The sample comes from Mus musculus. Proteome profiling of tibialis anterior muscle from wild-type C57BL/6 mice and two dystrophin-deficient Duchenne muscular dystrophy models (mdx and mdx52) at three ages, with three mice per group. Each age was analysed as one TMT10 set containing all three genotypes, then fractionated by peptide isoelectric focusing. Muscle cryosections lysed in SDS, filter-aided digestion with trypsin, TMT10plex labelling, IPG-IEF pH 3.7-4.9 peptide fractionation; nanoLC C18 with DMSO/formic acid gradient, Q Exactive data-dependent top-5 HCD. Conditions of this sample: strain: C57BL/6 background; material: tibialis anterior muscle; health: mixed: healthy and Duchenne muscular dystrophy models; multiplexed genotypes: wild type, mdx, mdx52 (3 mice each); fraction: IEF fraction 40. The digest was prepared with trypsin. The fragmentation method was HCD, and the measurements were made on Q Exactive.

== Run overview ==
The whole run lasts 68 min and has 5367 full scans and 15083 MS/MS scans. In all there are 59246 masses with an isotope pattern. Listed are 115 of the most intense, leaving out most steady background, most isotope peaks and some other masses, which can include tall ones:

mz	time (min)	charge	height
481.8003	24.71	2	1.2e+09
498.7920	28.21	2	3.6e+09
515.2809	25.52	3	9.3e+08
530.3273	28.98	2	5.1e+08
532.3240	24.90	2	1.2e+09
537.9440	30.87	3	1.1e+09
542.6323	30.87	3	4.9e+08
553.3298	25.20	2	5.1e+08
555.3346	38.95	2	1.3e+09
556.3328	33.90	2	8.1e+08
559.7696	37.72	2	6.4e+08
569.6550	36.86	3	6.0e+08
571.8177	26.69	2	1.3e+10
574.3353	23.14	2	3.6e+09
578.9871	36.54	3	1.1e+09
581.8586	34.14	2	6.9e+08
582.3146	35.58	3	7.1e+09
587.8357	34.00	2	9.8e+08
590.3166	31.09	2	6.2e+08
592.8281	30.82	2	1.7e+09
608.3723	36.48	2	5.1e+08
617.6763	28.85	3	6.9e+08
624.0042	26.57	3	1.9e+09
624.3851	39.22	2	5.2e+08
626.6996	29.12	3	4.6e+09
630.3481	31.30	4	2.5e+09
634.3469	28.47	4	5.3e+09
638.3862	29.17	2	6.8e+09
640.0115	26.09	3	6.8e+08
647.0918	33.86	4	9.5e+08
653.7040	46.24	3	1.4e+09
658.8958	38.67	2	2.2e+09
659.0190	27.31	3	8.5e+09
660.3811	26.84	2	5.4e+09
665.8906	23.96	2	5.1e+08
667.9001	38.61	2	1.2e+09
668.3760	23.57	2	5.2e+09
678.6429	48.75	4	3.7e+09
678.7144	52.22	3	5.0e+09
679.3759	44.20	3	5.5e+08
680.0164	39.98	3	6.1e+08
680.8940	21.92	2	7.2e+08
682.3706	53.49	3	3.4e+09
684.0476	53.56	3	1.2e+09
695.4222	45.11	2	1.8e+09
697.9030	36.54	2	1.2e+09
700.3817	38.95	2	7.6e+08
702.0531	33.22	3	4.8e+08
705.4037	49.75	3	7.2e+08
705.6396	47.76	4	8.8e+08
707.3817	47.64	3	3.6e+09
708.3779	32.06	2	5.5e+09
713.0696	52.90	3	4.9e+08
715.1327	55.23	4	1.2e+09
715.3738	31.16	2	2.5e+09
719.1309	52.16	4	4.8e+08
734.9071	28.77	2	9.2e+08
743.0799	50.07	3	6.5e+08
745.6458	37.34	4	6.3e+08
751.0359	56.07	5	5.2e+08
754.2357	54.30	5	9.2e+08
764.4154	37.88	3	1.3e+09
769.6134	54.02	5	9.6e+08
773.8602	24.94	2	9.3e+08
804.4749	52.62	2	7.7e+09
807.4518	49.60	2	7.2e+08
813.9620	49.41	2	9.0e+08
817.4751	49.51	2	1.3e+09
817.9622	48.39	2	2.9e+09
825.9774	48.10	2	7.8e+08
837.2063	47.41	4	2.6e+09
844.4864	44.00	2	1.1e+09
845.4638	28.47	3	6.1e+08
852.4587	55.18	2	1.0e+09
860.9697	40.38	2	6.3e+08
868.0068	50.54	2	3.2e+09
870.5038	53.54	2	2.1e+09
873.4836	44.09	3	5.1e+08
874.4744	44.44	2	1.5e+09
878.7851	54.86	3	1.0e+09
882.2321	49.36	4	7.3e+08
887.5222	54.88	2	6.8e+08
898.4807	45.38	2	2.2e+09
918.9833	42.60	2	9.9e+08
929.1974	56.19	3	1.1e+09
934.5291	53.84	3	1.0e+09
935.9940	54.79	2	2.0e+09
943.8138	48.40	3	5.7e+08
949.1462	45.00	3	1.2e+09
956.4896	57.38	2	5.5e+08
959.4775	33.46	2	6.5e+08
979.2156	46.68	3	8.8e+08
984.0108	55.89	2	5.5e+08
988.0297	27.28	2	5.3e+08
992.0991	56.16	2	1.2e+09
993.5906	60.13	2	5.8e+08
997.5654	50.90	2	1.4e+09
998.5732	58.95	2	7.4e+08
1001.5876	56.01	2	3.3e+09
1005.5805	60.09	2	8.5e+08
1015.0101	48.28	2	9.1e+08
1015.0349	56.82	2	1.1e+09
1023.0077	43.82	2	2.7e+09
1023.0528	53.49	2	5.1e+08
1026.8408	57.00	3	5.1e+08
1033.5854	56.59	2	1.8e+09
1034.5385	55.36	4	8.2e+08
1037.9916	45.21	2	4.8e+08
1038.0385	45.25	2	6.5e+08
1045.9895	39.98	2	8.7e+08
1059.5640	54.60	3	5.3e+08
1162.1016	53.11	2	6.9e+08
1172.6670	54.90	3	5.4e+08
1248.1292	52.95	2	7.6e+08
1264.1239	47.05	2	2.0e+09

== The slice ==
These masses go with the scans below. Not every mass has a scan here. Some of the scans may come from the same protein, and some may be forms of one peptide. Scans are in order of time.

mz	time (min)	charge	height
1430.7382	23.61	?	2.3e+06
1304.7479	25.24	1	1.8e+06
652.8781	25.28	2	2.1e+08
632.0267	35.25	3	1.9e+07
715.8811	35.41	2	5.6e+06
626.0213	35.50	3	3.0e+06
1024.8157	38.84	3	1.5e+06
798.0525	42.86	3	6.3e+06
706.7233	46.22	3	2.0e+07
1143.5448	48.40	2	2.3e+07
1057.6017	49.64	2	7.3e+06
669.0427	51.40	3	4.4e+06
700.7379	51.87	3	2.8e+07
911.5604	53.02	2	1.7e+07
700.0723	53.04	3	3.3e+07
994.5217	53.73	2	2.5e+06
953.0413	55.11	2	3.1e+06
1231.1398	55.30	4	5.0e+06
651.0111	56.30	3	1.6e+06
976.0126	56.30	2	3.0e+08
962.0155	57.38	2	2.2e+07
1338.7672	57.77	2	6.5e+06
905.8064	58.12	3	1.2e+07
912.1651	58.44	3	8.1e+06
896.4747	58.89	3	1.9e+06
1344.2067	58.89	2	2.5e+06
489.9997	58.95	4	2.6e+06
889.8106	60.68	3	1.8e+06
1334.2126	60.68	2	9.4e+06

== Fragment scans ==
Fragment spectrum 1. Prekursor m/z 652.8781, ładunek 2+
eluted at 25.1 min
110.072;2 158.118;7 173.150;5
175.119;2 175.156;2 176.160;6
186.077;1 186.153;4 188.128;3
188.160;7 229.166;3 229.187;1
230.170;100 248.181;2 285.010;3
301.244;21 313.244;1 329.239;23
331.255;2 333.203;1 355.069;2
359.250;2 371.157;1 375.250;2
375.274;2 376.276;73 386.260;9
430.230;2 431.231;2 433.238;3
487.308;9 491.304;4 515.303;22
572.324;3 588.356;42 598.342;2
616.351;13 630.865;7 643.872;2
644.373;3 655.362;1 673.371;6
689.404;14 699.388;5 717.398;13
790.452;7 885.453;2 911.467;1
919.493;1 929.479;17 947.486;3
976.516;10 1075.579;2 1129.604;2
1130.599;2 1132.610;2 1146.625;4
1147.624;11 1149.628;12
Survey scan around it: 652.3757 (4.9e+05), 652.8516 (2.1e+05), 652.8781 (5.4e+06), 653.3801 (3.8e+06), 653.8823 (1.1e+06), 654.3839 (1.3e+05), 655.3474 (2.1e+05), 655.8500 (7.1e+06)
Candidate sequences:
  (+229.16)-VGETTPDK(+229.16): 0.99
Assignments: 230.170 [cleaved tag], 376.276 [y1], 588.356 [y3], 329.239 [b1], 515.303 [b3], 301.244 [a1], 929.479 [b7], 689.404 [y4], 717.398 [b5], 616.351 [b4], 976.516 [y7], 487.308 [a3], 386.260 [b2], 790.452 [y5], 699.388 [b5-H2O], 491.304 [y2], 644.373 [precursor-H2O++ isotope], 643.872 [precursor-H2O++], 598.342 [b4-H2O], 359.250 [y1-NH3], 911.467 [b7-H2O], 919.493 [y6]

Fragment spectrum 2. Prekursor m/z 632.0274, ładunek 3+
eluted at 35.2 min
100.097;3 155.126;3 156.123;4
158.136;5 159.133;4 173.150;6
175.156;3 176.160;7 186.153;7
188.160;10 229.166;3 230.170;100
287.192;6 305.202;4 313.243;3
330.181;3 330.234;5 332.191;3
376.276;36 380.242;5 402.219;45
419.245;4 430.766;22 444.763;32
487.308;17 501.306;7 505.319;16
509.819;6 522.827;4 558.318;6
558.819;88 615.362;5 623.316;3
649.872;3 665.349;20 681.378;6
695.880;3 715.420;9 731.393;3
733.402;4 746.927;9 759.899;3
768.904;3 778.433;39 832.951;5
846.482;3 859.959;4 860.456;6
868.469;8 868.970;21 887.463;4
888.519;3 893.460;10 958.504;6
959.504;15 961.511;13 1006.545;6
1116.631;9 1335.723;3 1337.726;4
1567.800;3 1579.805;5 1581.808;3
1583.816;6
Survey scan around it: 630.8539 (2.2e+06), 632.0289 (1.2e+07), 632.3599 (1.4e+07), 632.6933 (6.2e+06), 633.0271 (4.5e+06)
Candidate sequences:
  (+229.16)-GDK(+229.16)ELDLC(+57.02)EK(+229.16): 0.99
Assignments: 230.170 [cleaved tag], 558.819 [b6++], 402.219 [b2], 778.433 [y4], 376.276 [y1], 444.763 [b4++], 665.349 [y3], 487.308 [y2-H2O], 505.319 [y2], 893.460 [y5], 715.420 [DK(+229.16)EL internal], 746.927 [y8++], 1116.631 [b6], 501.306 [b5++], 287.192 [b1], 1006.545 [y6], 615.362 [b7++], 380.242 [b3++], 759.899 [b9++], 888.519 [b4]

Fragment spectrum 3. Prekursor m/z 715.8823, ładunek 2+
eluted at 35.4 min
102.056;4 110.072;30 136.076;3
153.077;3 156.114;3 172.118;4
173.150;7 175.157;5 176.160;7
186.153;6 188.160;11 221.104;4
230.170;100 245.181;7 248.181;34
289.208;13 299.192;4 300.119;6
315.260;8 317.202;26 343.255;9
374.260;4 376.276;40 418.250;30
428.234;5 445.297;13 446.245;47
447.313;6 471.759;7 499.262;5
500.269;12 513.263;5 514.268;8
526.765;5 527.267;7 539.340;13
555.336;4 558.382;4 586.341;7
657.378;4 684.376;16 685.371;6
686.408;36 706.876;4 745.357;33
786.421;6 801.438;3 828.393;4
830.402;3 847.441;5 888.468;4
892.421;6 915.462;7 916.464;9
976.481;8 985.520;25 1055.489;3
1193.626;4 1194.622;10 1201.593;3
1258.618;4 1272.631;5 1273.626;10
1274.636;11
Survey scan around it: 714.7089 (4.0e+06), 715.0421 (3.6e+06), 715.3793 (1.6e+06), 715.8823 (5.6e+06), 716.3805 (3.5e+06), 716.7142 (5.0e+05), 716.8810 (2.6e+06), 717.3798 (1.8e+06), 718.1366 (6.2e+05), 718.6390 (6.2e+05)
Candidate sequences:
  (+229.16)-SEPSDFYK(+229.16): 0.99
Assignments: 230.170 [cleaved tag], 446.245 [b2], 376.276 [y1], 686.408 [y3], 745.357 [b5], 418.250 [a2], 317.202 [b1], 985.520 [y6], 289.208 [a1], 539.340 [y2], 892.421 [b6], 300.119 [PSD internal], 428.234 [b2-H2O], 706.876 [precursor-H2O++], 102.056 [Imm-E], 888.468 [y5], 801.438 [y4], 136.076 [Imm-Y], 1055.489 [b7]

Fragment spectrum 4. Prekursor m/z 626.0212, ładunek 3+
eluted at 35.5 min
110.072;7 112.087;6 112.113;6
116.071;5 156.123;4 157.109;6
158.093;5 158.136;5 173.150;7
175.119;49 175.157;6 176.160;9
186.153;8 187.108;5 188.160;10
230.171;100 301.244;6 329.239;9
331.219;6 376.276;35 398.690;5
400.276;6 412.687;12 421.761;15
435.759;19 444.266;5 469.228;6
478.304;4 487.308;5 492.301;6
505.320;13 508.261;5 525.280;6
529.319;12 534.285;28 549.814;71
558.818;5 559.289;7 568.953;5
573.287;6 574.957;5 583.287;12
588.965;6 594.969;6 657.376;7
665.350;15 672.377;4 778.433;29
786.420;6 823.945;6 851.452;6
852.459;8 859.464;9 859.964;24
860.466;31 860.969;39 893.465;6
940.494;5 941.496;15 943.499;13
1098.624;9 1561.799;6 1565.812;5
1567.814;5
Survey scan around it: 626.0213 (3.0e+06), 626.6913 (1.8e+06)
Compared with scan 2, the neutral mass is about 18.02 Da lighter. Shared peaks include scan 2's y1, y2, y3, y4 and y5. Moved by the same mass, divided by the ion's charge: scan 2's b4++ to 435.759, b5++ to 492.301, b6 to 1098.624, b6++ to 549.814.
Candidate sequences:
  (+229.16)-GD(-18.01)K(+229.16)ELDLC(+57.02)EK(+229.16): 0.75
  (+229.16)-GDK(+229.16)E(-18.01)LDLC(+57.02)EK(+229.16): 0.15
Assignments, taking the likeliest candidate: 230.171 [cleaved tag], 549.814 [b6++], 376.276 [y1], 778.433 [y4], 435.759 [b4++], 665.350 [y3], 505.320 [y2], 1098.624 [b6], 559.289 [y7-H2O++], 492.301 [b5++], 893.465 [y5], 487.308 [y2-H2O]

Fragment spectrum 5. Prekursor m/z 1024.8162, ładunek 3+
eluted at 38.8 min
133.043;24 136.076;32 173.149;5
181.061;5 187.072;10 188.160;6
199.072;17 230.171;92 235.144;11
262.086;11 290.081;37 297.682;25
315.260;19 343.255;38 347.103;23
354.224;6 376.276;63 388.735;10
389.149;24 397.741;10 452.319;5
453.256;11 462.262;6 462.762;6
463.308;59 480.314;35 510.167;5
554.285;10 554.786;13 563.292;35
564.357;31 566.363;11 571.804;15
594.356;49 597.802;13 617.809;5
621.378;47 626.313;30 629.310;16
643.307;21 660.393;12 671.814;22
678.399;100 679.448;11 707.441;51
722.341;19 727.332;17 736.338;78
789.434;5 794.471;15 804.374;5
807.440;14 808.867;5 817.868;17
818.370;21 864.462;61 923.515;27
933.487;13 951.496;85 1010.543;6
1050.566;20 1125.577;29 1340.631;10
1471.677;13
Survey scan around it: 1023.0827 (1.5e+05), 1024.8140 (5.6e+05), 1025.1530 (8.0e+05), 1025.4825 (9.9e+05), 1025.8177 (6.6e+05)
Candidate sequences:
  (+229.16)-IHNLSESDC(+57.02)GEYVC(+57.02)EVSGEGGTSK(+229.16): 0.99
Assignments: 678.399 [y5], 230.171 [cleaved tag], 951.496 [y8], 736.338 [b11++], 376.276 [y1], 864.462 [y7], 463.308 [y2], 707.441 [b4], 594.356 [b3], 621.378 [y4], 343.255 [b1], 290.081 [C(+57.02)E internal], 563.292 [b8++], 480.314 [b2], 136.076 [Imm-Y], 564.357 [y3], 1125.577 [b8], 923.515 [b6], 297.682 [b3++], 389.149 [VC(+57.02)E internal], 133.043 [Imm-C(cam)], 347.103 [C(+57.02)GE internal], 671.814 [b10++], 643.307 [b9++], 818.370 [b12++ isotope], 1050.566 [y9], 315.260 [a1], 727.332 [b11-H2O++], 817.868 [b12++], 794.471 [b5], 807.440 [y6], 554.786 [b8-H2O++ isotope], 933.487 [y8-H2O], 1471.677 [b11], 660.393 [y5-H2O], 453.256 [b6-H2O++], 262.086 [C(+57.02)E-CO internal], 679.448 [a4], 566.363 [a3], 554.285 [b8-H2O++], 397.741 [b5++], 187.072 [GE internal], 388.735 [b5-H2O++], 462.762 [b6++ isotope], 354.224 [b4++], 1010.543 [b7], 462.262 [b6++], 808.867 [b12-H2O++], 452.319 [a2], 510.167 [C(+57.02)GEY internal], 789.434 [y6-H2O]

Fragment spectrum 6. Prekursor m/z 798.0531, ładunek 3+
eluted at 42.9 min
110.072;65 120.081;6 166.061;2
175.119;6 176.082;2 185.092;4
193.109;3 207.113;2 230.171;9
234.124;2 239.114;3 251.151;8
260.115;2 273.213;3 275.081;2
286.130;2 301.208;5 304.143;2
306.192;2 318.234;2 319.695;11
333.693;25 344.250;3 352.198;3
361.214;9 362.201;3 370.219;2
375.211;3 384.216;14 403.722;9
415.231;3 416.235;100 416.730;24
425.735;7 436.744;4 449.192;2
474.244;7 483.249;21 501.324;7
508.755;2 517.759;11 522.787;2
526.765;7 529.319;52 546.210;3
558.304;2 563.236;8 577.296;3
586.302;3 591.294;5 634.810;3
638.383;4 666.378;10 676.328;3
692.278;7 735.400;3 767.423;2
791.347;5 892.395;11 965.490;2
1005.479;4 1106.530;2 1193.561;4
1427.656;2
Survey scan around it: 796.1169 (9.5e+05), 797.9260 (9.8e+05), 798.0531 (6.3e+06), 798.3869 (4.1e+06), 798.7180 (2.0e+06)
Candidate sequences:
  (+229.16)-ADIHTT(-18.01)DSFSTLTVENC(+57.02)NR: 0.60
  (+229.16)-ADIHTTD(-18.01)SFSTLTVENC(+57.02)NR: 0.25
Assignments, taking the likeliest candidate: 416.235 [b2], 110.072 [Imm-H], 529.319 [b3], 333.693 [b4++], 416.730 [b6-H2O++], 483.249 [b7++], 384.216 [b5++], 892.395 [y7], 517.759 [b8-H2O++], 666.378 [b4], 230.171 [cleaved tag], 251.151 [IH internal], 563.236 [y4], 692.278 [y5], 474.244 [b7-H2O++], 425.735 [b6++], 526.765 [b8++], 501.324 [a3], 120.081 [Imm-F], 175.119 [y1], 301.208 [b1], 791.347 [y6], 591.294 [b9-H2O++], 185.092 [TT(-18.01) internal], 1005.479 [y8], 1193.561 [y10], 638.383 [a4], 375.211 [b5-H2O++], 239.114 [HT internal], 546.210 [y4-NH3], 634.810 [b10-H2O++], 352.198 [IHT internal], 273.213 [a1], 449.192 [y3], 767.423 [b5], 965.490 [b7], 1427.656 [y12], 1106.530 [y9], 275.081 [NC(+57.02) internal]

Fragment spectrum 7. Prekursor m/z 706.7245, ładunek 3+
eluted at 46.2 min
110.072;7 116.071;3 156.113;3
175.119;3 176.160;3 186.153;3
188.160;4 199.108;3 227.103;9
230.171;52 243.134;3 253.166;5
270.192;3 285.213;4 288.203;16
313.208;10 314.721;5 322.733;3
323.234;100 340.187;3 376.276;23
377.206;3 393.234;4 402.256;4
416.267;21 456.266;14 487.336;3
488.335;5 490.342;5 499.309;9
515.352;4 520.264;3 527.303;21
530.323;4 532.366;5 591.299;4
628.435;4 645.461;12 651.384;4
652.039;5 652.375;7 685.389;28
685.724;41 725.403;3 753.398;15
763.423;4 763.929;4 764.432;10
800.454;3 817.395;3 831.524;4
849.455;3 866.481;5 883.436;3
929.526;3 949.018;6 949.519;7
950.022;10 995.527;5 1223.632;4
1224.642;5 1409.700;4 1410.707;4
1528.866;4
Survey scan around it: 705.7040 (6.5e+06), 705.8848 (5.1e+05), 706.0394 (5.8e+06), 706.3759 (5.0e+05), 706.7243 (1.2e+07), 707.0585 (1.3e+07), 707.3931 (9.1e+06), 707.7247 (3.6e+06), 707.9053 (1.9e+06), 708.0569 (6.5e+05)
Candidate sequences:
  (+229.16)-M(+15.99)E(+14.02)APEIELDADLRK(+229.16): 0.90
Assignments: 323.234 [y3++], 230.171 [cleaved tag], 685.724 [precursor-CH4SO+++ isotope], 685.389 [precursor-CH4SO+++], 376.276 [y1], 527.303 [b3-CH4SO], 416.267 [y5++], 753.398 [b5-CH4SO], 456.266 [b2-CH4SO], 645.461 [y3], 764.432 [y11++], 995.527 [b7-CH4SO], 866.481 [b6-CH4SO], 314.721 [y3-NH3++], 1224.642 [b9-CH4SO isotope], 1410.707 [b11-CH4SO isotope], 530.323 [y7++], 628.435 [y3-NH3], 1223.632 [b9-CH4SO], 651.384 [y9++], 591.299 [b3], 831.524 [y5], 515.352 [y2-NH3], 1409.700 [b11-CH4SO], 377.206 [b1], 817.395 [b5], 520.264 [b2], 929.526 [y6-NH3], 340.187 [PEI internal]

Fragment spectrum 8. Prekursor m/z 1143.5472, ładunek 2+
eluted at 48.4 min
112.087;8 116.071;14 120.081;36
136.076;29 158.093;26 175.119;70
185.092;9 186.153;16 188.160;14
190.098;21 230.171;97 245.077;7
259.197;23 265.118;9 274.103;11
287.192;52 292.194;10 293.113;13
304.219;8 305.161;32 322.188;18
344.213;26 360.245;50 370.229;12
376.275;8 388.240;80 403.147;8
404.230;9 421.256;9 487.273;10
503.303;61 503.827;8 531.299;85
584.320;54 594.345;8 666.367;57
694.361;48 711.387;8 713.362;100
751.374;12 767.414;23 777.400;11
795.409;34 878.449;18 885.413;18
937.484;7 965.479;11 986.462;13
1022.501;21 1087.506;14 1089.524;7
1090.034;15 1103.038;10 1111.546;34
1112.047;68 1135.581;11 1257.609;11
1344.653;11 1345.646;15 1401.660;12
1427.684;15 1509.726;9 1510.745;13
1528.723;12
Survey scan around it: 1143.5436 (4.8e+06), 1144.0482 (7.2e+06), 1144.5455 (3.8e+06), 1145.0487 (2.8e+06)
Candidate sequences:
  (+229.16)-GTE(+14.02)YTM(+15.99)SGLTTGDEYVFR: 0.90
Assignments: 713.362 [y5], 230.171 [cleaved tag], 531.299 [b3], 388.240 [b2], 175.119 [y1], 1112.047 [precursor-CH4SO++ isotope], 503.303 [a3], 666.367 [a4], 584.320 [y4], 287.192 [b1], 360.245 [a2], 694.361 [b4], 120.081 [Imm-F], 795.409 [b5], 1111.546 [precursor-CH4SO++], 305.161 [y2-NH3], 136.076 [Imm-Y], 158.093 [y1-NH3], 259.197 [a1], 767.414 [a5], 1022.501 [b8-CH4SO], 885.413 [y7], 322.188 [y2], 878.449 [b6-CH4SO], 1427.684 [y13-CH4SO], 1345.646 [y12 isotope], 1087.506 [y9], 986.462 [y8], 293.113 [EY internal], 370.229 [b2-H2O], 1528.723 [y14-CH4SO], 1257.609 [y11], 1135.581 [b9-CH4SO], 274.103 [TGD internal], 965.479 [b7-CH4SO], 1344.653 [y12], 777.400 [b5-H2O], 421.256 [y3], 1509.726 [b13-CH4SO], 265.118 [YT internal], 404.230 [y3-NH3], 112.087 [Imm-R-NH3], 403.147 [TGDE internal], 245.077 [DE internal]

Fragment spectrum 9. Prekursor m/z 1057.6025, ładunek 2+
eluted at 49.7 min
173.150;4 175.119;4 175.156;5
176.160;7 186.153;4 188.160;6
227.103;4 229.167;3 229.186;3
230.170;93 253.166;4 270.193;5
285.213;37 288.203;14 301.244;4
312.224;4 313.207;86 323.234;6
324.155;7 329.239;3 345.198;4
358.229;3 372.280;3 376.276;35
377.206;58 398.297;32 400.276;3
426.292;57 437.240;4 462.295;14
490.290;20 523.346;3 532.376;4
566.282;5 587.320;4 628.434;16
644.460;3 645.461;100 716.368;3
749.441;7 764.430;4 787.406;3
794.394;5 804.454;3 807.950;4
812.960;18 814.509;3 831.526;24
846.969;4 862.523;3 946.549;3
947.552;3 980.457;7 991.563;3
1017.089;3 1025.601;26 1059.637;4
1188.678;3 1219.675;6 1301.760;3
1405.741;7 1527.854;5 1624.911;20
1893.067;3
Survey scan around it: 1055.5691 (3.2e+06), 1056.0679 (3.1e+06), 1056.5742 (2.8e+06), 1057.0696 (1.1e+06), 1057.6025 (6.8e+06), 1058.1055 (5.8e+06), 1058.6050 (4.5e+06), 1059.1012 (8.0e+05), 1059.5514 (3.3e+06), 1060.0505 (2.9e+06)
Candidate sequences:
  (+229.16)-M(+15.99)LPPEIELDADLRK(+229.16): 0.99
Assignments: 645.461 [y3], 230.170 [cleaved tag], 377.206 [b1], 426.292 [b2-CH4SO], 376.276 [y1], 1025.601 [precursor-CH4SO++], 831.526 [y5], 490.290 [b2], 1624.911 [y12], 812.960 [y12++], 628.434 [y3-NH3], 462.295 [a2], 1405.741 [b11-CH4SO], 324.155 [PPE internal], 749.441 [b5-CH4SO], 1219.675 [b9-CH4SO], 1527.854 [y11], 566.282 [PPEIE internal], 1059.637 [y7], 764.430 [y11++], 437.240 [LPPE internal], 532.376 [y2], 991.563 [b7-CH4SO], 1188.678 [y8], 1301.760 [y9], 862.523 [b6-CH4SO], 523.346 [b3-CH4SO], 947.552 [y6 isotope], 946.549 [y6]

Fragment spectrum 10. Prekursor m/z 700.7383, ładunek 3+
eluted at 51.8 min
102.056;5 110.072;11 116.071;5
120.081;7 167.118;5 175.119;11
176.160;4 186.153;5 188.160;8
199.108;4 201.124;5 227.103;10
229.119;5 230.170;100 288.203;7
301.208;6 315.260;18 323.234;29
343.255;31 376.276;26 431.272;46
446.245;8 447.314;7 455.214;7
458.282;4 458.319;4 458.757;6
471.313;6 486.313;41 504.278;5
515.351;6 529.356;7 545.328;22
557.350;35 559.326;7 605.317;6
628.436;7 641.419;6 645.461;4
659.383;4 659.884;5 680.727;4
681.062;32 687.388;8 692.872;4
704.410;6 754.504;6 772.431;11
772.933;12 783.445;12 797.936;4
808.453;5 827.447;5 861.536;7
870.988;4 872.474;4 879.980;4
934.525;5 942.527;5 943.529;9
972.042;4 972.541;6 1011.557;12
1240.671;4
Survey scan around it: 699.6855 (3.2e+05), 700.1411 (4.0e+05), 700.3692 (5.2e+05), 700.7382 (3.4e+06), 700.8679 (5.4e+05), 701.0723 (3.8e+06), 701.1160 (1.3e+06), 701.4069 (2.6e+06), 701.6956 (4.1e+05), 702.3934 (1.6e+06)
Candidate sequences:
  (+229.16)-LE(+14.02)APELDLDSELRK(+229.16): 0.90
Assignments: 230.170 [cleaved tag], 431.272 [y5++], 486.313 [b2], 557.350 [b3], 343.255 [b1], 323.234 [y3++], 376.276 [y1], 545.328 [y7++], 315.260 [a1], 1011.557 [b7], 772.933 [y11++ isotope], 783.445 [b5], 772.431 [y11++], 227.103 [PE internal], 529.356 [a3], 455.214 [PELD internal], 628.436 [y3-NH3], 861.536 [y5], 515.351 [y2-NH3], 229.119 [LD internal], 102.056 [Imm-E], 659.884 [y9++ isotope], 201.124 [LD-CO internal], 458.319 [a2], 645.461 [y3], 659.383 [y9++], 199.108 [PE-CO internal]

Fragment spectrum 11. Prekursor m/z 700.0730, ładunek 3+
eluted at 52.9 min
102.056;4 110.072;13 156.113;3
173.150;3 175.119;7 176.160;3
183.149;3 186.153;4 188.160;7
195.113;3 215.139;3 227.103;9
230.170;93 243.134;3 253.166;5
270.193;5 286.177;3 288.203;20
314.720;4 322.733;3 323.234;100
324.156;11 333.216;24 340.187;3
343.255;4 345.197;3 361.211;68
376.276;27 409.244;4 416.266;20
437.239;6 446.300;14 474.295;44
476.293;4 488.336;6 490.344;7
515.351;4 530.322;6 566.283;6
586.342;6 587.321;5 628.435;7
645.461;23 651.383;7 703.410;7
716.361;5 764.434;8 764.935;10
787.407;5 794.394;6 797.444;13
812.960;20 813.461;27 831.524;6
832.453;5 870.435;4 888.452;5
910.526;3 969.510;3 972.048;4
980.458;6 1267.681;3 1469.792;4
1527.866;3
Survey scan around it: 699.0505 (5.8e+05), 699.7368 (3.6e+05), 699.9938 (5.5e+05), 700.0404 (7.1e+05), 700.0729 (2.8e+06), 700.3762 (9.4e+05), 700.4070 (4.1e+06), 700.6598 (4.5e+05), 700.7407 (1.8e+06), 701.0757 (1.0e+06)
Relative to scan 9, the neutral mass is about 15.99 Da lighter. Shared peaks include that scan's y1, y3, y5, y11, y11++ and y12++. Shifted by that mass: that scan's b1 to 361.211, b2 to 474.295.
Candidate sequences:
  (+229.16)-MLPPEIELDADLRK(+229.16): 0.99
Assignments: 323.234 [y3++], 230.170 [cleaved tag], 361.211 [b1], 474.295 [b2], 376.276 [y1], 813.461 [y12++ isotope], 333.216 [a1], 645.461 [y3], 812.960 [y12++], 416.266 [y5++], 446.300 [a2], 797.444 [b5], 324.156 [PPE internal], 764.935 [y11++ isotope], 227.103 [PE internal], 764.434 [y11++], 628.435 [y3-NH3], 651.383 [y9++], 437.239 [LPPE internal], 530.322 [y7++], 831.524 [y5], 566.283 [PPEIE internal], 270.193 [LR internal], 102.056 [Imm-E], 515.351 [y2-NH3], 314.720 [y3-NH3++], 1267.681 [b9], 243.134 [EI internal], 910.526 [b6], 1527.866 [y11], 215.139 [EI-CO internal], 195.113 [PP internal], 340.187 [PEI internal]

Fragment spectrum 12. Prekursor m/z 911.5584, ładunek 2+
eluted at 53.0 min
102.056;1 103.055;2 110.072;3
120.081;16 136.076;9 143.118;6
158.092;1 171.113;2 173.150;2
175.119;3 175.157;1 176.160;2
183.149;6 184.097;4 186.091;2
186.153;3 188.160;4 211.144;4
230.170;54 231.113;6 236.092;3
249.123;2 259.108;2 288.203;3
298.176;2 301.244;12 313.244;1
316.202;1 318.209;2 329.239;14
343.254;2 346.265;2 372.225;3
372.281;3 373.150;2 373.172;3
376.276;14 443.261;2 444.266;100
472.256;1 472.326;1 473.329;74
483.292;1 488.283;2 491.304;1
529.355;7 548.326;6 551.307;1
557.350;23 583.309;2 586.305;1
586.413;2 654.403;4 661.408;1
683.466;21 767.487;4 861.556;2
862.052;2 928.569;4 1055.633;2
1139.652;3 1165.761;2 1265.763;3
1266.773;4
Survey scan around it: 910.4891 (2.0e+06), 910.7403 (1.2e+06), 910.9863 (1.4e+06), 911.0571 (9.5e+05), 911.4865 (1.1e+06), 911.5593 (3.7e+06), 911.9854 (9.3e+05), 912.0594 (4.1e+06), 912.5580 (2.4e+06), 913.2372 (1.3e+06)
Candidate sequences:
  (+229.16)-VDIPISGK(+100.02)PLPK(+229.16): 0.90
Assignments: 444.266 [b2], 473.329 [y2], 230.170 [cleaved tag], 557.350 [b3], 683.466 [y4], 329.239 [b1], 376.276 [y1], 301.244 [a1], 529.355 [a3], 183.149 [IP-CO internal], 654.403 [b4], 211.144 [IP internal], 1266.773 [y9 isotope], 767.487 [b5], 373.172 [SGK(+100.02) internal], 1265.763 [y9], 1139.652 [b8], 583.309 [PISGK(+100.02) internal], 298.176 [PIS internal], 1055.633 [y7], 586.413 [y3]

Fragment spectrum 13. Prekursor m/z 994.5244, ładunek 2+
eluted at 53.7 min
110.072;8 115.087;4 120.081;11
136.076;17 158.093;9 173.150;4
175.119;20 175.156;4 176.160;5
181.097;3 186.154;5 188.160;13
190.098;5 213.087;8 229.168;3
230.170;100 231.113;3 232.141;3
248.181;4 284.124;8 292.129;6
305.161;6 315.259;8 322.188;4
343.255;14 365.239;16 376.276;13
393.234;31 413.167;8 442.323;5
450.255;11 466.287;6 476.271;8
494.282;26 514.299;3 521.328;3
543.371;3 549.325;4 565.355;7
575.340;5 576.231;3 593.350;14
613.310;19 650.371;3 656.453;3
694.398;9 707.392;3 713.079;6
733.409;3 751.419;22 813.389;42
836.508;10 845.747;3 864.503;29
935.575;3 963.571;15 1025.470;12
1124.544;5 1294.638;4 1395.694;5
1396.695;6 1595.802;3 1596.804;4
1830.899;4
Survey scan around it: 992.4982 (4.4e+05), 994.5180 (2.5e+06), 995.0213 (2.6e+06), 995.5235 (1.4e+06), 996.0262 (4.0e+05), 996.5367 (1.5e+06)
Candidate sequences:
  (+229.16)-YTVTGLVPDAEYQFR: 0.99
Assignments: 230.170 [cleaved tag], 813.389 [y6], 393.234 [b1], 864.503 [b6], 494.282 [b2], 751.419 [b5], 175.119 [y1], 613.310 [y4], 136.076 [Imm-Y], 365.239 [a1], 963.571 [b7], 593.350 [b3], 1025.470 [y8], 120.081 [Imm-F], 836.508 [a6], 694.398 [b4], 158.093 [y1-NH3], 213.087 [PD internal], 476.271 [b2-H2O], 284.124 [PDA internal], 413.167 [PDAE internal], 565.355 [a3], 292.129 [YQ internal], 466.287 [a2], 305.161 [y2-NH3], 1396.695 [y12 isotope], 575.340 [b3-H2O], 1395.694 [y12], 1124.544 [y9], 322.188 [y2], 1294.638 [y11], 1596.804 [y14 isotope], 935.575 [a7], 733.409 [b5-H2O], 1595.802 [y14], 576.231 [PDAEY internal]

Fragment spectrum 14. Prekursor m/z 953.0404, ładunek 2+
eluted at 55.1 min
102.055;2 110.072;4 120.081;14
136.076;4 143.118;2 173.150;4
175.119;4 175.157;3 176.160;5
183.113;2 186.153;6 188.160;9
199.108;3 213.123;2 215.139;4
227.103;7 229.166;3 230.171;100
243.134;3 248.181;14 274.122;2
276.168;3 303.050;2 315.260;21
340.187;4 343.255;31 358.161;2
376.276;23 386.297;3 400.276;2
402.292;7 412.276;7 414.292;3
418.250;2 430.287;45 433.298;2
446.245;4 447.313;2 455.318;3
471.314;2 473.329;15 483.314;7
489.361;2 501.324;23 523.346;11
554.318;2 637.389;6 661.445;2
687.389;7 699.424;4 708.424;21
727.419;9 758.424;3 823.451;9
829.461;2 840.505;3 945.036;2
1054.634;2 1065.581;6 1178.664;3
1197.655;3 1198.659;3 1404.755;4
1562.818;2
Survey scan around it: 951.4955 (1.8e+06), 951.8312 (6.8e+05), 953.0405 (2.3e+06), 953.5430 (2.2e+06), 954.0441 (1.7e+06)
Candidate sequences: unidentified

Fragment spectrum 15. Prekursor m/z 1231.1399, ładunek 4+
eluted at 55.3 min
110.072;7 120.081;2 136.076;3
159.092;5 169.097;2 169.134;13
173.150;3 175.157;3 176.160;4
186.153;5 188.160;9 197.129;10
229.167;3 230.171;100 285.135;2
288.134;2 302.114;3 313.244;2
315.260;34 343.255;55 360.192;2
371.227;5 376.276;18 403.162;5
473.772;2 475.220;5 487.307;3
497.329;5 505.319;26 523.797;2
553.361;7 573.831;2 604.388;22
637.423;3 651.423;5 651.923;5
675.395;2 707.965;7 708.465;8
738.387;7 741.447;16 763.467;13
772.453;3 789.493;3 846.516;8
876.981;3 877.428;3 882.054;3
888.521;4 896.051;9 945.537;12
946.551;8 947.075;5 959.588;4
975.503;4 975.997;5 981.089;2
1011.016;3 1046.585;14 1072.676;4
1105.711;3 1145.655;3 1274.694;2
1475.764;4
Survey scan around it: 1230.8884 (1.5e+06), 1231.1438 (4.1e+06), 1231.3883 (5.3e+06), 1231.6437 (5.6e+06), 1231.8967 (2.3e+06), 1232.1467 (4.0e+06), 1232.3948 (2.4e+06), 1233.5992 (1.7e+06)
Candidate sequences:
  (+229.16)-IPGPPGK(+229.16)PVIYNVTSDGM(+15.99)SLTWDAPVYDGGSEVTGFHVEK(+229.16) with an M+1 precursor: 0.70
  (+229.16)-IPGPPGK(+229.16)PVIYNVTSDGMSLTW(+15.99)DAPVYDGGSEVTGFHVEK(+229.16) with an M+1 precursor: 0.30
Assignments, taking the likeliest candidate: 230.171 [cleaved tag], 343.255 [b1], 315.260 [a1], 505.319 [y2], 604.388 [y3], 376.276 [y1], 741.447 [y4], 1046.585 [y7], 763.467 [PGPPGK(+229.16) internal], 169.134 [PV-CO internal], 945.537 [y6], 197.129 [PV internal], 896.051 [b13++], 846.516 [b12++], 708.465 [PGK(+229.16)PV internal], 110.072 [Imm-H], 707.965 [b10++], 738.387 [y12++], 553.361 [b7++], 475.220 [PVYD internal], 651.923 [b9++ isotope], 975.997 [y16++ isotope], 159.092 [Imm-W], 497.329 [b3], 651.423 [b9++], 371.227 [y4++], 403.162 [TWD internal], 888.521 [y5], 1475.764 [y12], 975.503 [y16++], 877.428 [y14++], 1145.655 [y8], 136.076 [Imm-Y], 487.307 [y2-H2O], 789.493 [b11++], 1011.016 [y17++], 1105.711 [b7], 302.114 [WD internal], 360.192 [PVY internal], 169.097 [AP internal], 120.081 [Imm-F], 288.134 [TW internal], 1274.694 [y9], 523.797 [y7++], 981.089 [b15-H2O++], 285.135 [FH internal]

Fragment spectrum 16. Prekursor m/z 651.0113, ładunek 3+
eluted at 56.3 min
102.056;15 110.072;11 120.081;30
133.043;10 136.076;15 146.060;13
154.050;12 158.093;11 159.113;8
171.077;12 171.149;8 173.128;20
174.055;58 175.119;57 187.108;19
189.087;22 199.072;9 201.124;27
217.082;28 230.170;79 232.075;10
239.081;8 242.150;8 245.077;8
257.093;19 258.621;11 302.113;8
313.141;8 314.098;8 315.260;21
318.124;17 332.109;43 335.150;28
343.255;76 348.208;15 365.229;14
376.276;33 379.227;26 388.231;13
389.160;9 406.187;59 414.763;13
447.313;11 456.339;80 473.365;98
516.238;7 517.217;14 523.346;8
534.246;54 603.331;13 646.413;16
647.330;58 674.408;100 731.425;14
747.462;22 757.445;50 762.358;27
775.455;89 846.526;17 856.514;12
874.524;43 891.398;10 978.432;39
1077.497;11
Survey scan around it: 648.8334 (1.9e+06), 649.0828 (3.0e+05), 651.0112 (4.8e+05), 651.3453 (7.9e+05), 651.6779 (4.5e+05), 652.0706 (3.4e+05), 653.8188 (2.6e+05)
Candidate sequences:
  (+229.16)-LLW(+31.99)TVVSEDIQAC(+57.02)R: 0.90
Assignments: 674.408 [b3], 775.455 [b4], 456.339 [b2], 230.170 [cleaved tag], 343.255 [b1], 406.187 [y3], 647.330 [y5], 175.119 [y1], 534.246 [y4], 757.445 [b4-H2O], 874.524 [b5], 332.109 [SED internal], 978.432 [y8], 335.150 [y2], 217.082 [SE internal], 762.358 [y6], 201.124 [TV internal], 189.087 [SE-CO internal], 747.462 [a4], 315.260 [a1], 173.128 [TV-CO internal], 187.108 [VS internal], 846.526 [a5], 318.124 [y2-NH3], 646.413 [a3], 102.056 [Imm-E], 517.217 [y4-NH3], 856.514 [b5-H2O], 158.093 [y1-NH3], 1077.497 [y9], 232.075 [AC(+57.02) internal], 133.043 [Imm-C(cam)], 891.398 [y7], 199.072 [SE-H2O internal], 389.160 [y3-NH3], 242.150 [IQ internal], 159.113 [VS-CO internal], 245.077 [ED internal], 314.098 [SED-H2O internal], 516.238 [y4-H2O]

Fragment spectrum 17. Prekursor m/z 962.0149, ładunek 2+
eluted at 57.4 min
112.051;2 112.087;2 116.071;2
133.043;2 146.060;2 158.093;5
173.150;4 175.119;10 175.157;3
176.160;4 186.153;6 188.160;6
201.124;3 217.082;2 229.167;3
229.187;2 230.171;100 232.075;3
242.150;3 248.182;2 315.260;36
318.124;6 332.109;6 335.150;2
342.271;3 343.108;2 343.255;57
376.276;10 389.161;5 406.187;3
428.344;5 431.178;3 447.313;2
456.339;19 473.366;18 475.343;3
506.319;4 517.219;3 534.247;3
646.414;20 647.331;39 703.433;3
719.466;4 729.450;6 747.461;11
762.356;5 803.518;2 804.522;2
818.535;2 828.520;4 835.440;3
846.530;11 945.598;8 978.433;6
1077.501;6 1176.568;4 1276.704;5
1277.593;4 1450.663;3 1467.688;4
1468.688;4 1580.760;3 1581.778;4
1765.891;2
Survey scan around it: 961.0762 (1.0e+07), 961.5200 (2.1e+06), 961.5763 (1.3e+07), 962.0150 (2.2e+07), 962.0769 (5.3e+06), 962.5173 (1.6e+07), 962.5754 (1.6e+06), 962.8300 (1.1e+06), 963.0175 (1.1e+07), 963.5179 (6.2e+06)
Against scan 16, this peptide measures about 28.00 Da lighter. Shared peaks include that scan's y1, y2, y3, y4, y5, y6, y8 and y9. Shifted by that mass: scan 16's b3 to 646.414, b4 to 747.461, b5 to 846.530.
Candidate sequences:
  (+229.16)-LLW(+3.99)TVVSEDIQAC(+57.02)R: 0.90
Assignments: 230.171 [cleaved tag], 343.255 [b1], 647.331 [y5], 315.260 [a1], 646.414 [b3], 456.339 [b2], 846.530 [b5], 747.461 [b4], 175.119 [y1], 945.598 [b6], 978.433 [y8], 1077.501 [y9], 318.124 [y2-NH3], 332.109 [SED internal], 729.450 [b4-H2O], 762.356 [y6], 428.344 [a2], 158.093 [y1-NH3], 1276.704 [b9], 389.161 [y3-NH3], 828.520 [b5-H2O], 1468.688 [y12 isotope], 1467.688 [y12], 719.466 [a4], 1176.568 [y10], 1450.663 [y12-NH3], 201.124 [TV internal], 232.075 [AC(+57.02) internal], 534.247 [y4], 431.178 [VSED internal], 406.187 [y3], 517.219 [y4-NH3], 242.150 [IQ internal], 112.087 [Imm-R-NH3], 818.535 [a5], 335.150 [y2], 133.043 [Imm-C(cam)], 217.082 [SE internal]

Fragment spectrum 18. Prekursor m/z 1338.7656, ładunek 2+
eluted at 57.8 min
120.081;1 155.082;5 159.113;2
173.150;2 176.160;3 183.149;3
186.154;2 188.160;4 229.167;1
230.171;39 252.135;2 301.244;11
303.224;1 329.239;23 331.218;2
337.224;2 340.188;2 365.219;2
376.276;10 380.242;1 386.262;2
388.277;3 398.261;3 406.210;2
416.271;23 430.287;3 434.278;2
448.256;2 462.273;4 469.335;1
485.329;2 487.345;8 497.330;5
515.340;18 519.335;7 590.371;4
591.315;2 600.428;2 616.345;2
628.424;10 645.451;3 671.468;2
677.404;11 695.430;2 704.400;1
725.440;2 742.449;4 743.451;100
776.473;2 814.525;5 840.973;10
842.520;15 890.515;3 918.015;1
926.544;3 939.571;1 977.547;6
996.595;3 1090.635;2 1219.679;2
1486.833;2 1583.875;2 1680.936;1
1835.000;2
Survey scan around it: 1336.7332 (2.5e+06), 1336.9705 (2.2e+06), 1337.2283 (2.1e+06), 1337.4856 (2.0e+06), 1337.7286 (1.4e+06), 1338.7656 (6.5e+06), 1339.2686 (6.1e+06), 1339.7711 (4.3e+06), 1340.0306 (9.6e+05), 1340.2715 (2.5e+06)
Candidate sequences:
  (+229.16)-VSVLDVPGPPGPIEISNVSAE(+14.02)K(+229.16): 0.90
Assignments: 743.451 [b5], 230.171 [cleaved tag], 416.271 [b2], 329.239 [b1], 515.340 [b3], 842.520 [b6], 301.244 [a1], 677.404 [y4], 628.424 [b4], 376.276 [y1], 840.973 [y14++], 487.345 [a3], 519.335 [y2], 977.547 [y7], 497.330 [b3-H2O], 155.082 [PG internal], 814.525 [a6], 590.371 [y3], 462.273 [PPGPI internal], 388.277 [a2], 398.261 [b2-H2O], 996.595 [b8], 890.515 [y6], 406.210 [PGPPG internal], 776.473 [y5], 591.315 [PPGPIE internal], 1090.635 [y8], 252.135 [PGP internal], 1219.679 [y9], 1583.875 [y13], 365.219 [PGPI internal], 725.440 [b5-H2O], 1835.000 [y16], 340.188 [PIE internal], 1486.833 [y12], 600.428 [a4], 1680.936 [y14], 918.015 [y16++], 939.571 [b7]

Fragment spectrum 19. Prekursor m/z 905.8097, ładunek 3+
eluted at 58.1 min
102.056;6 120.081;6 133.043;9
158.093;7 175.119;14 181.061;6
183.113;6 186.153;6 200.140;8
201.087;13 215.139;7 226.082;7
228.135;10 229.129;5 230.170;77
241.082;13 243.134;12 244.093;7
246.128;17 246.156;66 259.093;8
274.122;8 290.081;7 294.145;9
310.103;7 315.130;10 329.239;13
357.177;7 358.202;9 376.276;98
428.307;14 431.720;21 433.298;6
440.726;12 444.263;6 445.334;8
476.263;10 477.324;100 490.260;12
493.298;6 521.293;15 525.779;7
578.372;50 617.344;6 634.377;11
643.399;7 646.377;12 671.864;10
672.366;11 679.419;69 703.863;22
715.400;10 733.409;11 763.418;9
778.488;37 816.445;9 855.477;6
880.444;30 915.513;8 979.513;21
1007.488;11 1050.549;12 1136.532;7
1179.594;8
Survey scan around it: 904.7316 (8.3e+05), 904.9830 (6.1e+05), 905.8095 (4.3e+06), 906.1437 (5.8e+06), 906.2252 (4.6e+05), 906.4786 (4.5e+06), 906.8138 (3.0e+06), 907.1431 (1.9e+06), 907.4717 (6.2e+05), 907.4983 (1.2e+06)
Candidate sequences:
  (+229.16)-VVW(+31.99)SM(+15.99)VAENLEEC(+57.02)IVTTTK(+229.16): 0.90
Assignments: 477.324 [y2], 376.276 [y1], 230.170 [cleaved tag], 679.419 [y4], 578.372 [y3], 778.488 [y5], 880.444 [b5], 979.513 [b6], 246.128 [C(+57.02)I-CO internal], 428.307 [b2], 241.082 [EE-H2O internal], 329.239 [b1], 201.087 [AE internal], 1050.549 [b7], 646.377 [b3], 243.134 [LE internal], 733.409 [b4], 228.135 [NL internal], 715.400 [b4-H2O], 315.130 [AEN internal], 133.043 [Imm-C(cam)], 816.445 [b5-CH4SO], 200.140 [NL-CO internal], 1179.594 [b8], 274.122 [C(+57.02)I internal], 259.093 [EE internal], 915.513 [b6-CH4SO], 290.081 [EC(+57.02) internal], 226.082 [EN-H2O internal], 357.177 [ENL internal], 215.139 [LE-CO internal], 244.093 [EN internal], 102.056 [Imm-E]

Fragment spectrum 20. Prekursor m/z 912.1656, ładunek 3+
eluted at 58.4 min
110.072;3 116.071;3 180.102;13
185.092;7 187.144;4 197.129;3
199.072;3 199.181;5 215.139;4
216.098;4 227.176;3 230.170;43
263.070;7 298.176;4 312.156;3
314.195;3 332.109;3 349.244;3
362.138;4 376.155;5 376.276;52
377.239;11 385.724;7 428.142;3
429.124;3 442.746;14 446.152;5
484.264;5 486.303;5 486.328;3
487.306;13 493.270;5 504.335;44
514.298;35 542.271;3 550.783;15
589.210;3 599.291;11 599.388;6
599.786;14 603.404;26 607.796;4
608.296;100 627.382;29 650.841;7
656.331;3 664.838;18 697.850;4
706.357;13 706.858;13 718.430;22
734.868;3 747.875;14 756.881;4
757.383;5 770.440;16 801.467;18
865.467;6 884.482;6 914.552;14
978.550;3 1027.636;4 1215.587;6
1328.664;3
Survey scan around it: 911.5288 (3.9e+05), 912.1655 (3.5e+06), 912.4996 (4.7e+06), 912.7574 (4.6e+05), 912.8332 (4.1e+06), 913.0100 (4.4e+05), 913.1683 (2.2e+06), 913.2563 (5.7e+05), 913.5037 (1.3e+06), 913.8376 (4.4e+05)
Candidate sequences:
  (+229.16)-FHIE(+14.02)NTDDLTTLIIM(+15.99)DVQK(+229.16): 0.90
Assignments: 608.296 [b8++], 376.276 [y1], 504.335 [y2], 230.170 [cleaved tag], 514.298 [b2], 627.382 [b3], 603.404 [y3], 718.430 [y4], 664.838 [b9++], 801.467 [y5-CH4SO], 770.440 [b4], 550.783 [b7++], 442.746 [b5++], 599.786 [b8-NH3++], 914.552 [y6-CH4SO], 487.306 [y2-NH3], 706.858 [b10-H2O++ isotope], 706.357 [b10-H2O++], 599.291 [b8-H2O++], 377.239 [b1], 263.070 [M(+15.99)D internal], 385.724 [b4++], 884.482 [b5], 1215.587 [b8], 599.388 [a3], 865.467 [y5], 493.270 [b6++], 446.152 [NTDD internal], 757.383 [b11-H2O++ isotope], 484.264 [b6-H2O++], 199.181 [LI-CO internal], 486.303 [a2], 376.155 [IM(+15.99)D internal], 756.881 [b11-H2O++], 1027.636 [y7-CH4SO], 216.098 [NT internal], 362.138 [M(+15.99)DV internal], 215.139 [LT internal], 187.144 [LT-CO internal], 314.195 [b3++], 197.129 [LT-H2O internal], 978.550 [y6], 110.072 [Imm-H], 349.244 [a1], 332.109 [TDD internal], 542.271 [b7-NH3++], 227.176 [LI internal], 1328.664 [b9], 656.331 [b9-NH3++], 486.328 [y2-H2O]

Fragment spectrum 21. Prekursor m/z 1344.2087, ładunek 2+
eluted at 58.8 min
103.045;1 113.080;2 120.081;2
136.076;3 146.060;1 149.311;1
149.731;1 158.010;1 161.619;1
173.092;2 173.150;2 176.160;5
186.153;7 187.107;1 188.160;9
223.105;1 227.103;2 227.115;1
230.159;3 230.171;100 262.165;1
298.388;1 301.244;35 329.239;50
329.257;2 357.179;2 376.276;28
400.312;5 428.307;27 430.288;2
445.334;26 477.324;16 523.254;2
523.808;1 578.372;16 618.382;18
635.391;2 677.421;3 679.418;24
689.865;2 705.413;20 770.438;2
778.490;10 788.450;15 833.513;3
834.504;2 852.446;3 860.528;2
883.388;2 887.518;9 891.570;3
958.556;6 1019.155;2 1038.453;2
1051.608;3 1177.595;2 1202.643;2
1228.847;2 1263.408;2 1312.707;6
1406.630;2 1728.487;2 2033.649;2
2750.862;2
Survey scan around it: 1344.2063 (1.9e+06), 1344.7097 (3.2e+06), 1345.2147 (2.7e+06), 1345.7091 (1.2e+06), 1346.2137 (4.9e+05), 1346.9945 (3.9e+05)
Compared with scan 19, the neutral mass is about 28.00 Da lighter. Shared peaks include that scan's b1, b2, y1, y2, y3, y4 and y5. Moved by the same mass: that scan's b3 to 618.382, b4 to 705.413, b5 to 852.446.
Candidate sequences:
  (+229.16)-VVW(+3.99)SM(+15.99)VAENLEEC(+57.02)IVTTTK(+229.16): 0.90
Assignments: 230.171 [cleaved tag], 329.239 [b1], 301.244 [a1], 376.276 [y1], 428.307 [b2], 679.418 [y4], 705.413 [b4], 618.382 [b3], 578.372 [y3], 477.324 [y2], 788.450 [b5-CH4SO], 778.490 [y5], 887.518 [b6-CH4SO], 958.556 [b7-CH4SO], 400.312 [a2], 891.570 [y6], 677.421 [a4], 852.446 [b5], 1051.608 [y7], 357.179 [ENL internal]

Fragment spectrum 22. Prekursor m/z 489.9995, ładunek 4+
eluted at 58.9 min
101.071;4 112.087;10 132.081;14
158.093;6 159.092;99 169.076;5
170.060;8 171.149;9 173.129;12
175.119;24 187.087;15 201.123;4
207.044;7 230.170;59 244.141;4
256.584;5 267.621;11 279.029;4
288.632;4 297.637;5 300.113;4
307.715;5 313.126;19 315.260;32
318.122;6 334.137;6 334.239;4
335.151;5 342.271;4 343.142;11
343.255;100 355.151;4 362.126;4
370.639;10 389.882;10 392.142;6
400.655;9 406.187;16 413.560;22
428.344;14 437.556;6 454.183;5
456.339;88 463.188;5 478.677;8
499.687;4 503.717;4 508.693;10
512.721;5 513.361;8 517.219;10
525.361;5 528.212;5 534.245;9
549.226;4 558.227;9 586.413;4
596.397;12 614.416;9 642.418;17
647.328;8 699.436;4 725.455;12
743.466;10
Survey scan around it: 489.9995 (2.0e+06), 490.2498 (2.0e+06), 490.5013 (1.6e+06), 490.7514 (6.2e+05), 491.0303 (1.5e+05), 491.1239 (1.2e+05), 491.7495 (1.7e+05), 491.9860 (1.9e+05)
Against scan 16, the neutral mass is about 5.96 Da heavier. Shared peaks include scan 16's b1, b2, y1, y2, y3, y4 and y5.
Candidate sequences:
  (+229.16)-LLWTVVSEDIQAC(+57.02)R and a calcium ion in place of two protons (+37.947 Da), position not fixed by the fragments: 0.90
Assignments: 343.255 [b1], 159.092 [Imm-W], 456.339 [b2], 230.170 [cleaved tag], 315.260 [a1], 175.119 [y1], 642.418 [b3], 406.187 [y3], 428.344 [a2], 173.129 [TV-CO internal], 725.455 [b4-H2O], 743.466 [b4], 508.693 [y8++], 517.219 [y4-NH3], 112.087 [Imm-R-NH3], 558.227 [y9++], 400.655 [y6++], 534.245 [y4], 647.328 [y5], 392.142 [y6-NH3++], 158.093 [y1-NH3], 318.122 [y2-NH3], 335.151 [y2], 549.226 [y9-H2O++], 201.123 [TV internal], 101.071 [Imm-Q], 499.687 [y8-H2O++]

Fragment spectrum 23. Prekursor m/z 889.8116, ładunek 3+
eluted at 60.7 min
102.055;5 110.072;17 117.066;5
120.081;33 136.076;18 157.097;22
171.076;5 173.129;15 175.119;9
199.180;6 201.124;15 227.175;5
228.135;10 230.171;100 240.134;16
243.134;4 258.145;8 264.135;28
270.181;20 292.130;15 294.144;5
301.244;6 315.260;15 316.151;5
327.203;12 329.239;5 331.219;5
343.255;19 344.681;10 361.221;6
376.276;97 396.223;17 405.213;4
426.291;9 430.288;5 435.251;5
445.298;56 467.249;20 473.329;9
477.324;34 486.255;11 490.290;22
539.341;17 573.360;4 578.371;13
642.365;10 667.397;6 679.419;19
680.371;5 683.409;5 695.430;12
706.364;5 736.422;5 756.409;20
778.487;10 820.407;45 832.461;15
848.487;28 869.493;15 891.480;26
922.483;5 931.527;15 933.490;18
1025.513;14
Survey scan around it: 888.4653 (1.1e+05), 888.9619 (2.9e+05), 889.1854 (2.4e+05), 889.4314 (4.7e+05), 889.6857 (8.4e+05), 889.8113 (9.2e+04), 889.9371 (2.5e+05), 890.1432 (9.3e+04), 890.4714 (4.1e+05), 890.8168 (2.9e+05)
Against scan 21, the neutral mass is about 19.99 Da lighter. Recurring here: scan 21's b1, y1, y2, y3, y4 and y5. Moved by the same mass: scan 21's b5 to 832.461.
Candidate sequences:
  (+229.16)-VVWSMVAENLEEC(+57.02)IVTTTK(+229.16): 0.90
Assignments: 230.171 [cleaved tag], 376.276 [y1], 477.324 [y2], 679.419 [y4], 832.461 [b5], 931.527 [b6], 578.371 [y3], 778.487 [y5], 301.244 [a1], 102.055 [Imm-E], 683.409 [b4-H2O], 329.239 [b1]

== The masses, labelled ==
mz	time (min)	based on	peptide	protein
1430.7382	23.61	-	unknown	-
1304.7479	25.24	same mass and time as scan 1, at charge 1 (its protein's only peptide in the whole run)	(+229.16)-VGETTPDK(+229.16)	Ndufv2 (rests on one peptide)
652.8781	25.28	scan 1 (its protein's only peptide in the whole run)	(+229.16)-VGETTPDK(+229.16)	Ndufv2 (rests on one peptide)
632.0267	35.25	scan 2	(+229.16)-GDK(+229.16)ELDLC(+57.02)EK(+229.16)	Ttn
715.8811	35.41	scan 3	(+229.16)-SEPSDFYK(+229.16)	Ttn
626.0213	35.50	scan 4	(+229.16)-GD(-18.01)K(+229.16)ELDLC(+57.02)EK(+229.16) (site uncertain)	Ttn
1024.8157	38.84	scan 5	(+229.16)-IHNLSESDC(+57.02)GEYVC(+57.02)EVSGEGGTSK(+229.16)	Ttn
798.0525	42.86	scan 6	(+229.16)-ADIHTT(-18.01)DSFSTLTVENC(+57.02)NR (site uncertain)	Ttn
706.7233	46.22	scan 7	(+229.16)-M(+15.99)E(+14.02)APEIELDADLRK(+229.16)	Ttn
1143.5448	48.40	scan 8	(+229.16)-GTE(+14.02)YTM(+15.99)SGLTTGDEYVFR	Ttn
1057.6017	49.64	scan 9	(+229.16)-M(+15.99)LPPEIELDADLRK(+229.16)	Ttn
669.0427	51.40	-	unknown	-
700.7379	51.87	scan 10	(+229.16)-LE(+14.02)APELDLDSELRK(+229.16)	Ttn
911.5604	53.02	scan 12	(+229.16)-VDIPISGK(+100.02)PLPK(+229.16)	Ttn
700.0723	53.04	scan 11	(+229.16)-MLPPEIELDADLRK(+229.16)	Ttn
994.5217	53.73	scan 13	(+229.16)-YTVTGLVPDAEYQFR	Ttn
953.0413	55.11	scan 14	unknown	-
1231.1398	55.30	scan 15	(+229.16)-IPGPPGK(+229.16)PVIYNVTSDGM(+15.99)SLTWDAPVYDGGSEVTGFHVEK(+229.16) with an M+1 precursor (site uncertain)	Ttn
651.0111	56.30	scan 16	(+229.16)-LLW(+31.99)TVVSEDIQAC(+57.02)R	Ttn
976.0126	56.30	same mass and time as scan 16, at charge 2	(+229.16)-LLW(+31.99)TVVSEDIQAC(+57.02)R	Ttn
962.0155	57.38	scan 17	(+229.16)-LLW(+3.99)TVVSEDIQAC(+57.02)R	Ttn
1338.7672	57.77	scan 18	(+229.16)-VSVLDVPGPPGPIEISNVSAE(+14.02)K(+229.16)	Ttn
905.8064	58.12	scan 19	(+229.16)-VVW(+31.99)SM(+15.99)VAENLEEC(+57.02)IVTTTK(+229.16)	Ttn
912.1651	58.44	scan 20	(+229.16)-FHIE(+14.02)NTDDLTTLIIM(+15.99)DVQK(+229.16)	Ttn
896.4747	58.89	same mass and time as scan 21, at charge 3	(+229.16)-VVW(+3.99)SM(+15.99)VAENLEEC(+57.02)IVTTTK(+229.16)	Ttn
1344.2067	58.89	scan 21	(+229.16)-VVW(+3.99)SM(+15.99)VAENLEEC(+57.02)IVTTTK(+229.16)	Ttn
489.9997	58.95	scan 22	(+229.16)-LLWTVVSEDIQAC(+57.02)R + a calcium ion in place of two protons (+37.947 Da) (site open)	Ttn
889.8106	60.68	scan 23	(+229.16)-VVWSMVAENLEEC(+57.02)IVTTTK(+229.16)	Ttn
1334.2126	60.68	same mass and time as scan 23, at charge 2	(+229.16)-VVWSMVAENLEEC(+57.02)IVTTTK(+229.16)	Ttn

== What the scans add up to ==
- Scans 2, 3, 4, 5, 6, 7, 8, 9, 10, 11, 12, 13, 15, 16, 17, 18, 19, 20, 21, 22 and 23: 15 peptides of Titin (Ttn, A2ASS6). These scans cover residues 22256-22277, 22306-22319, 23644-23657, 25808-25821, 26891-26904, 27928-27945, 28285-28296, 28800-28818, 28941-28948, 29545-29584, 30191-30209, 30873-30882, 32178-32192, 34567-34590 and 35167-35185 of its 35213 residues.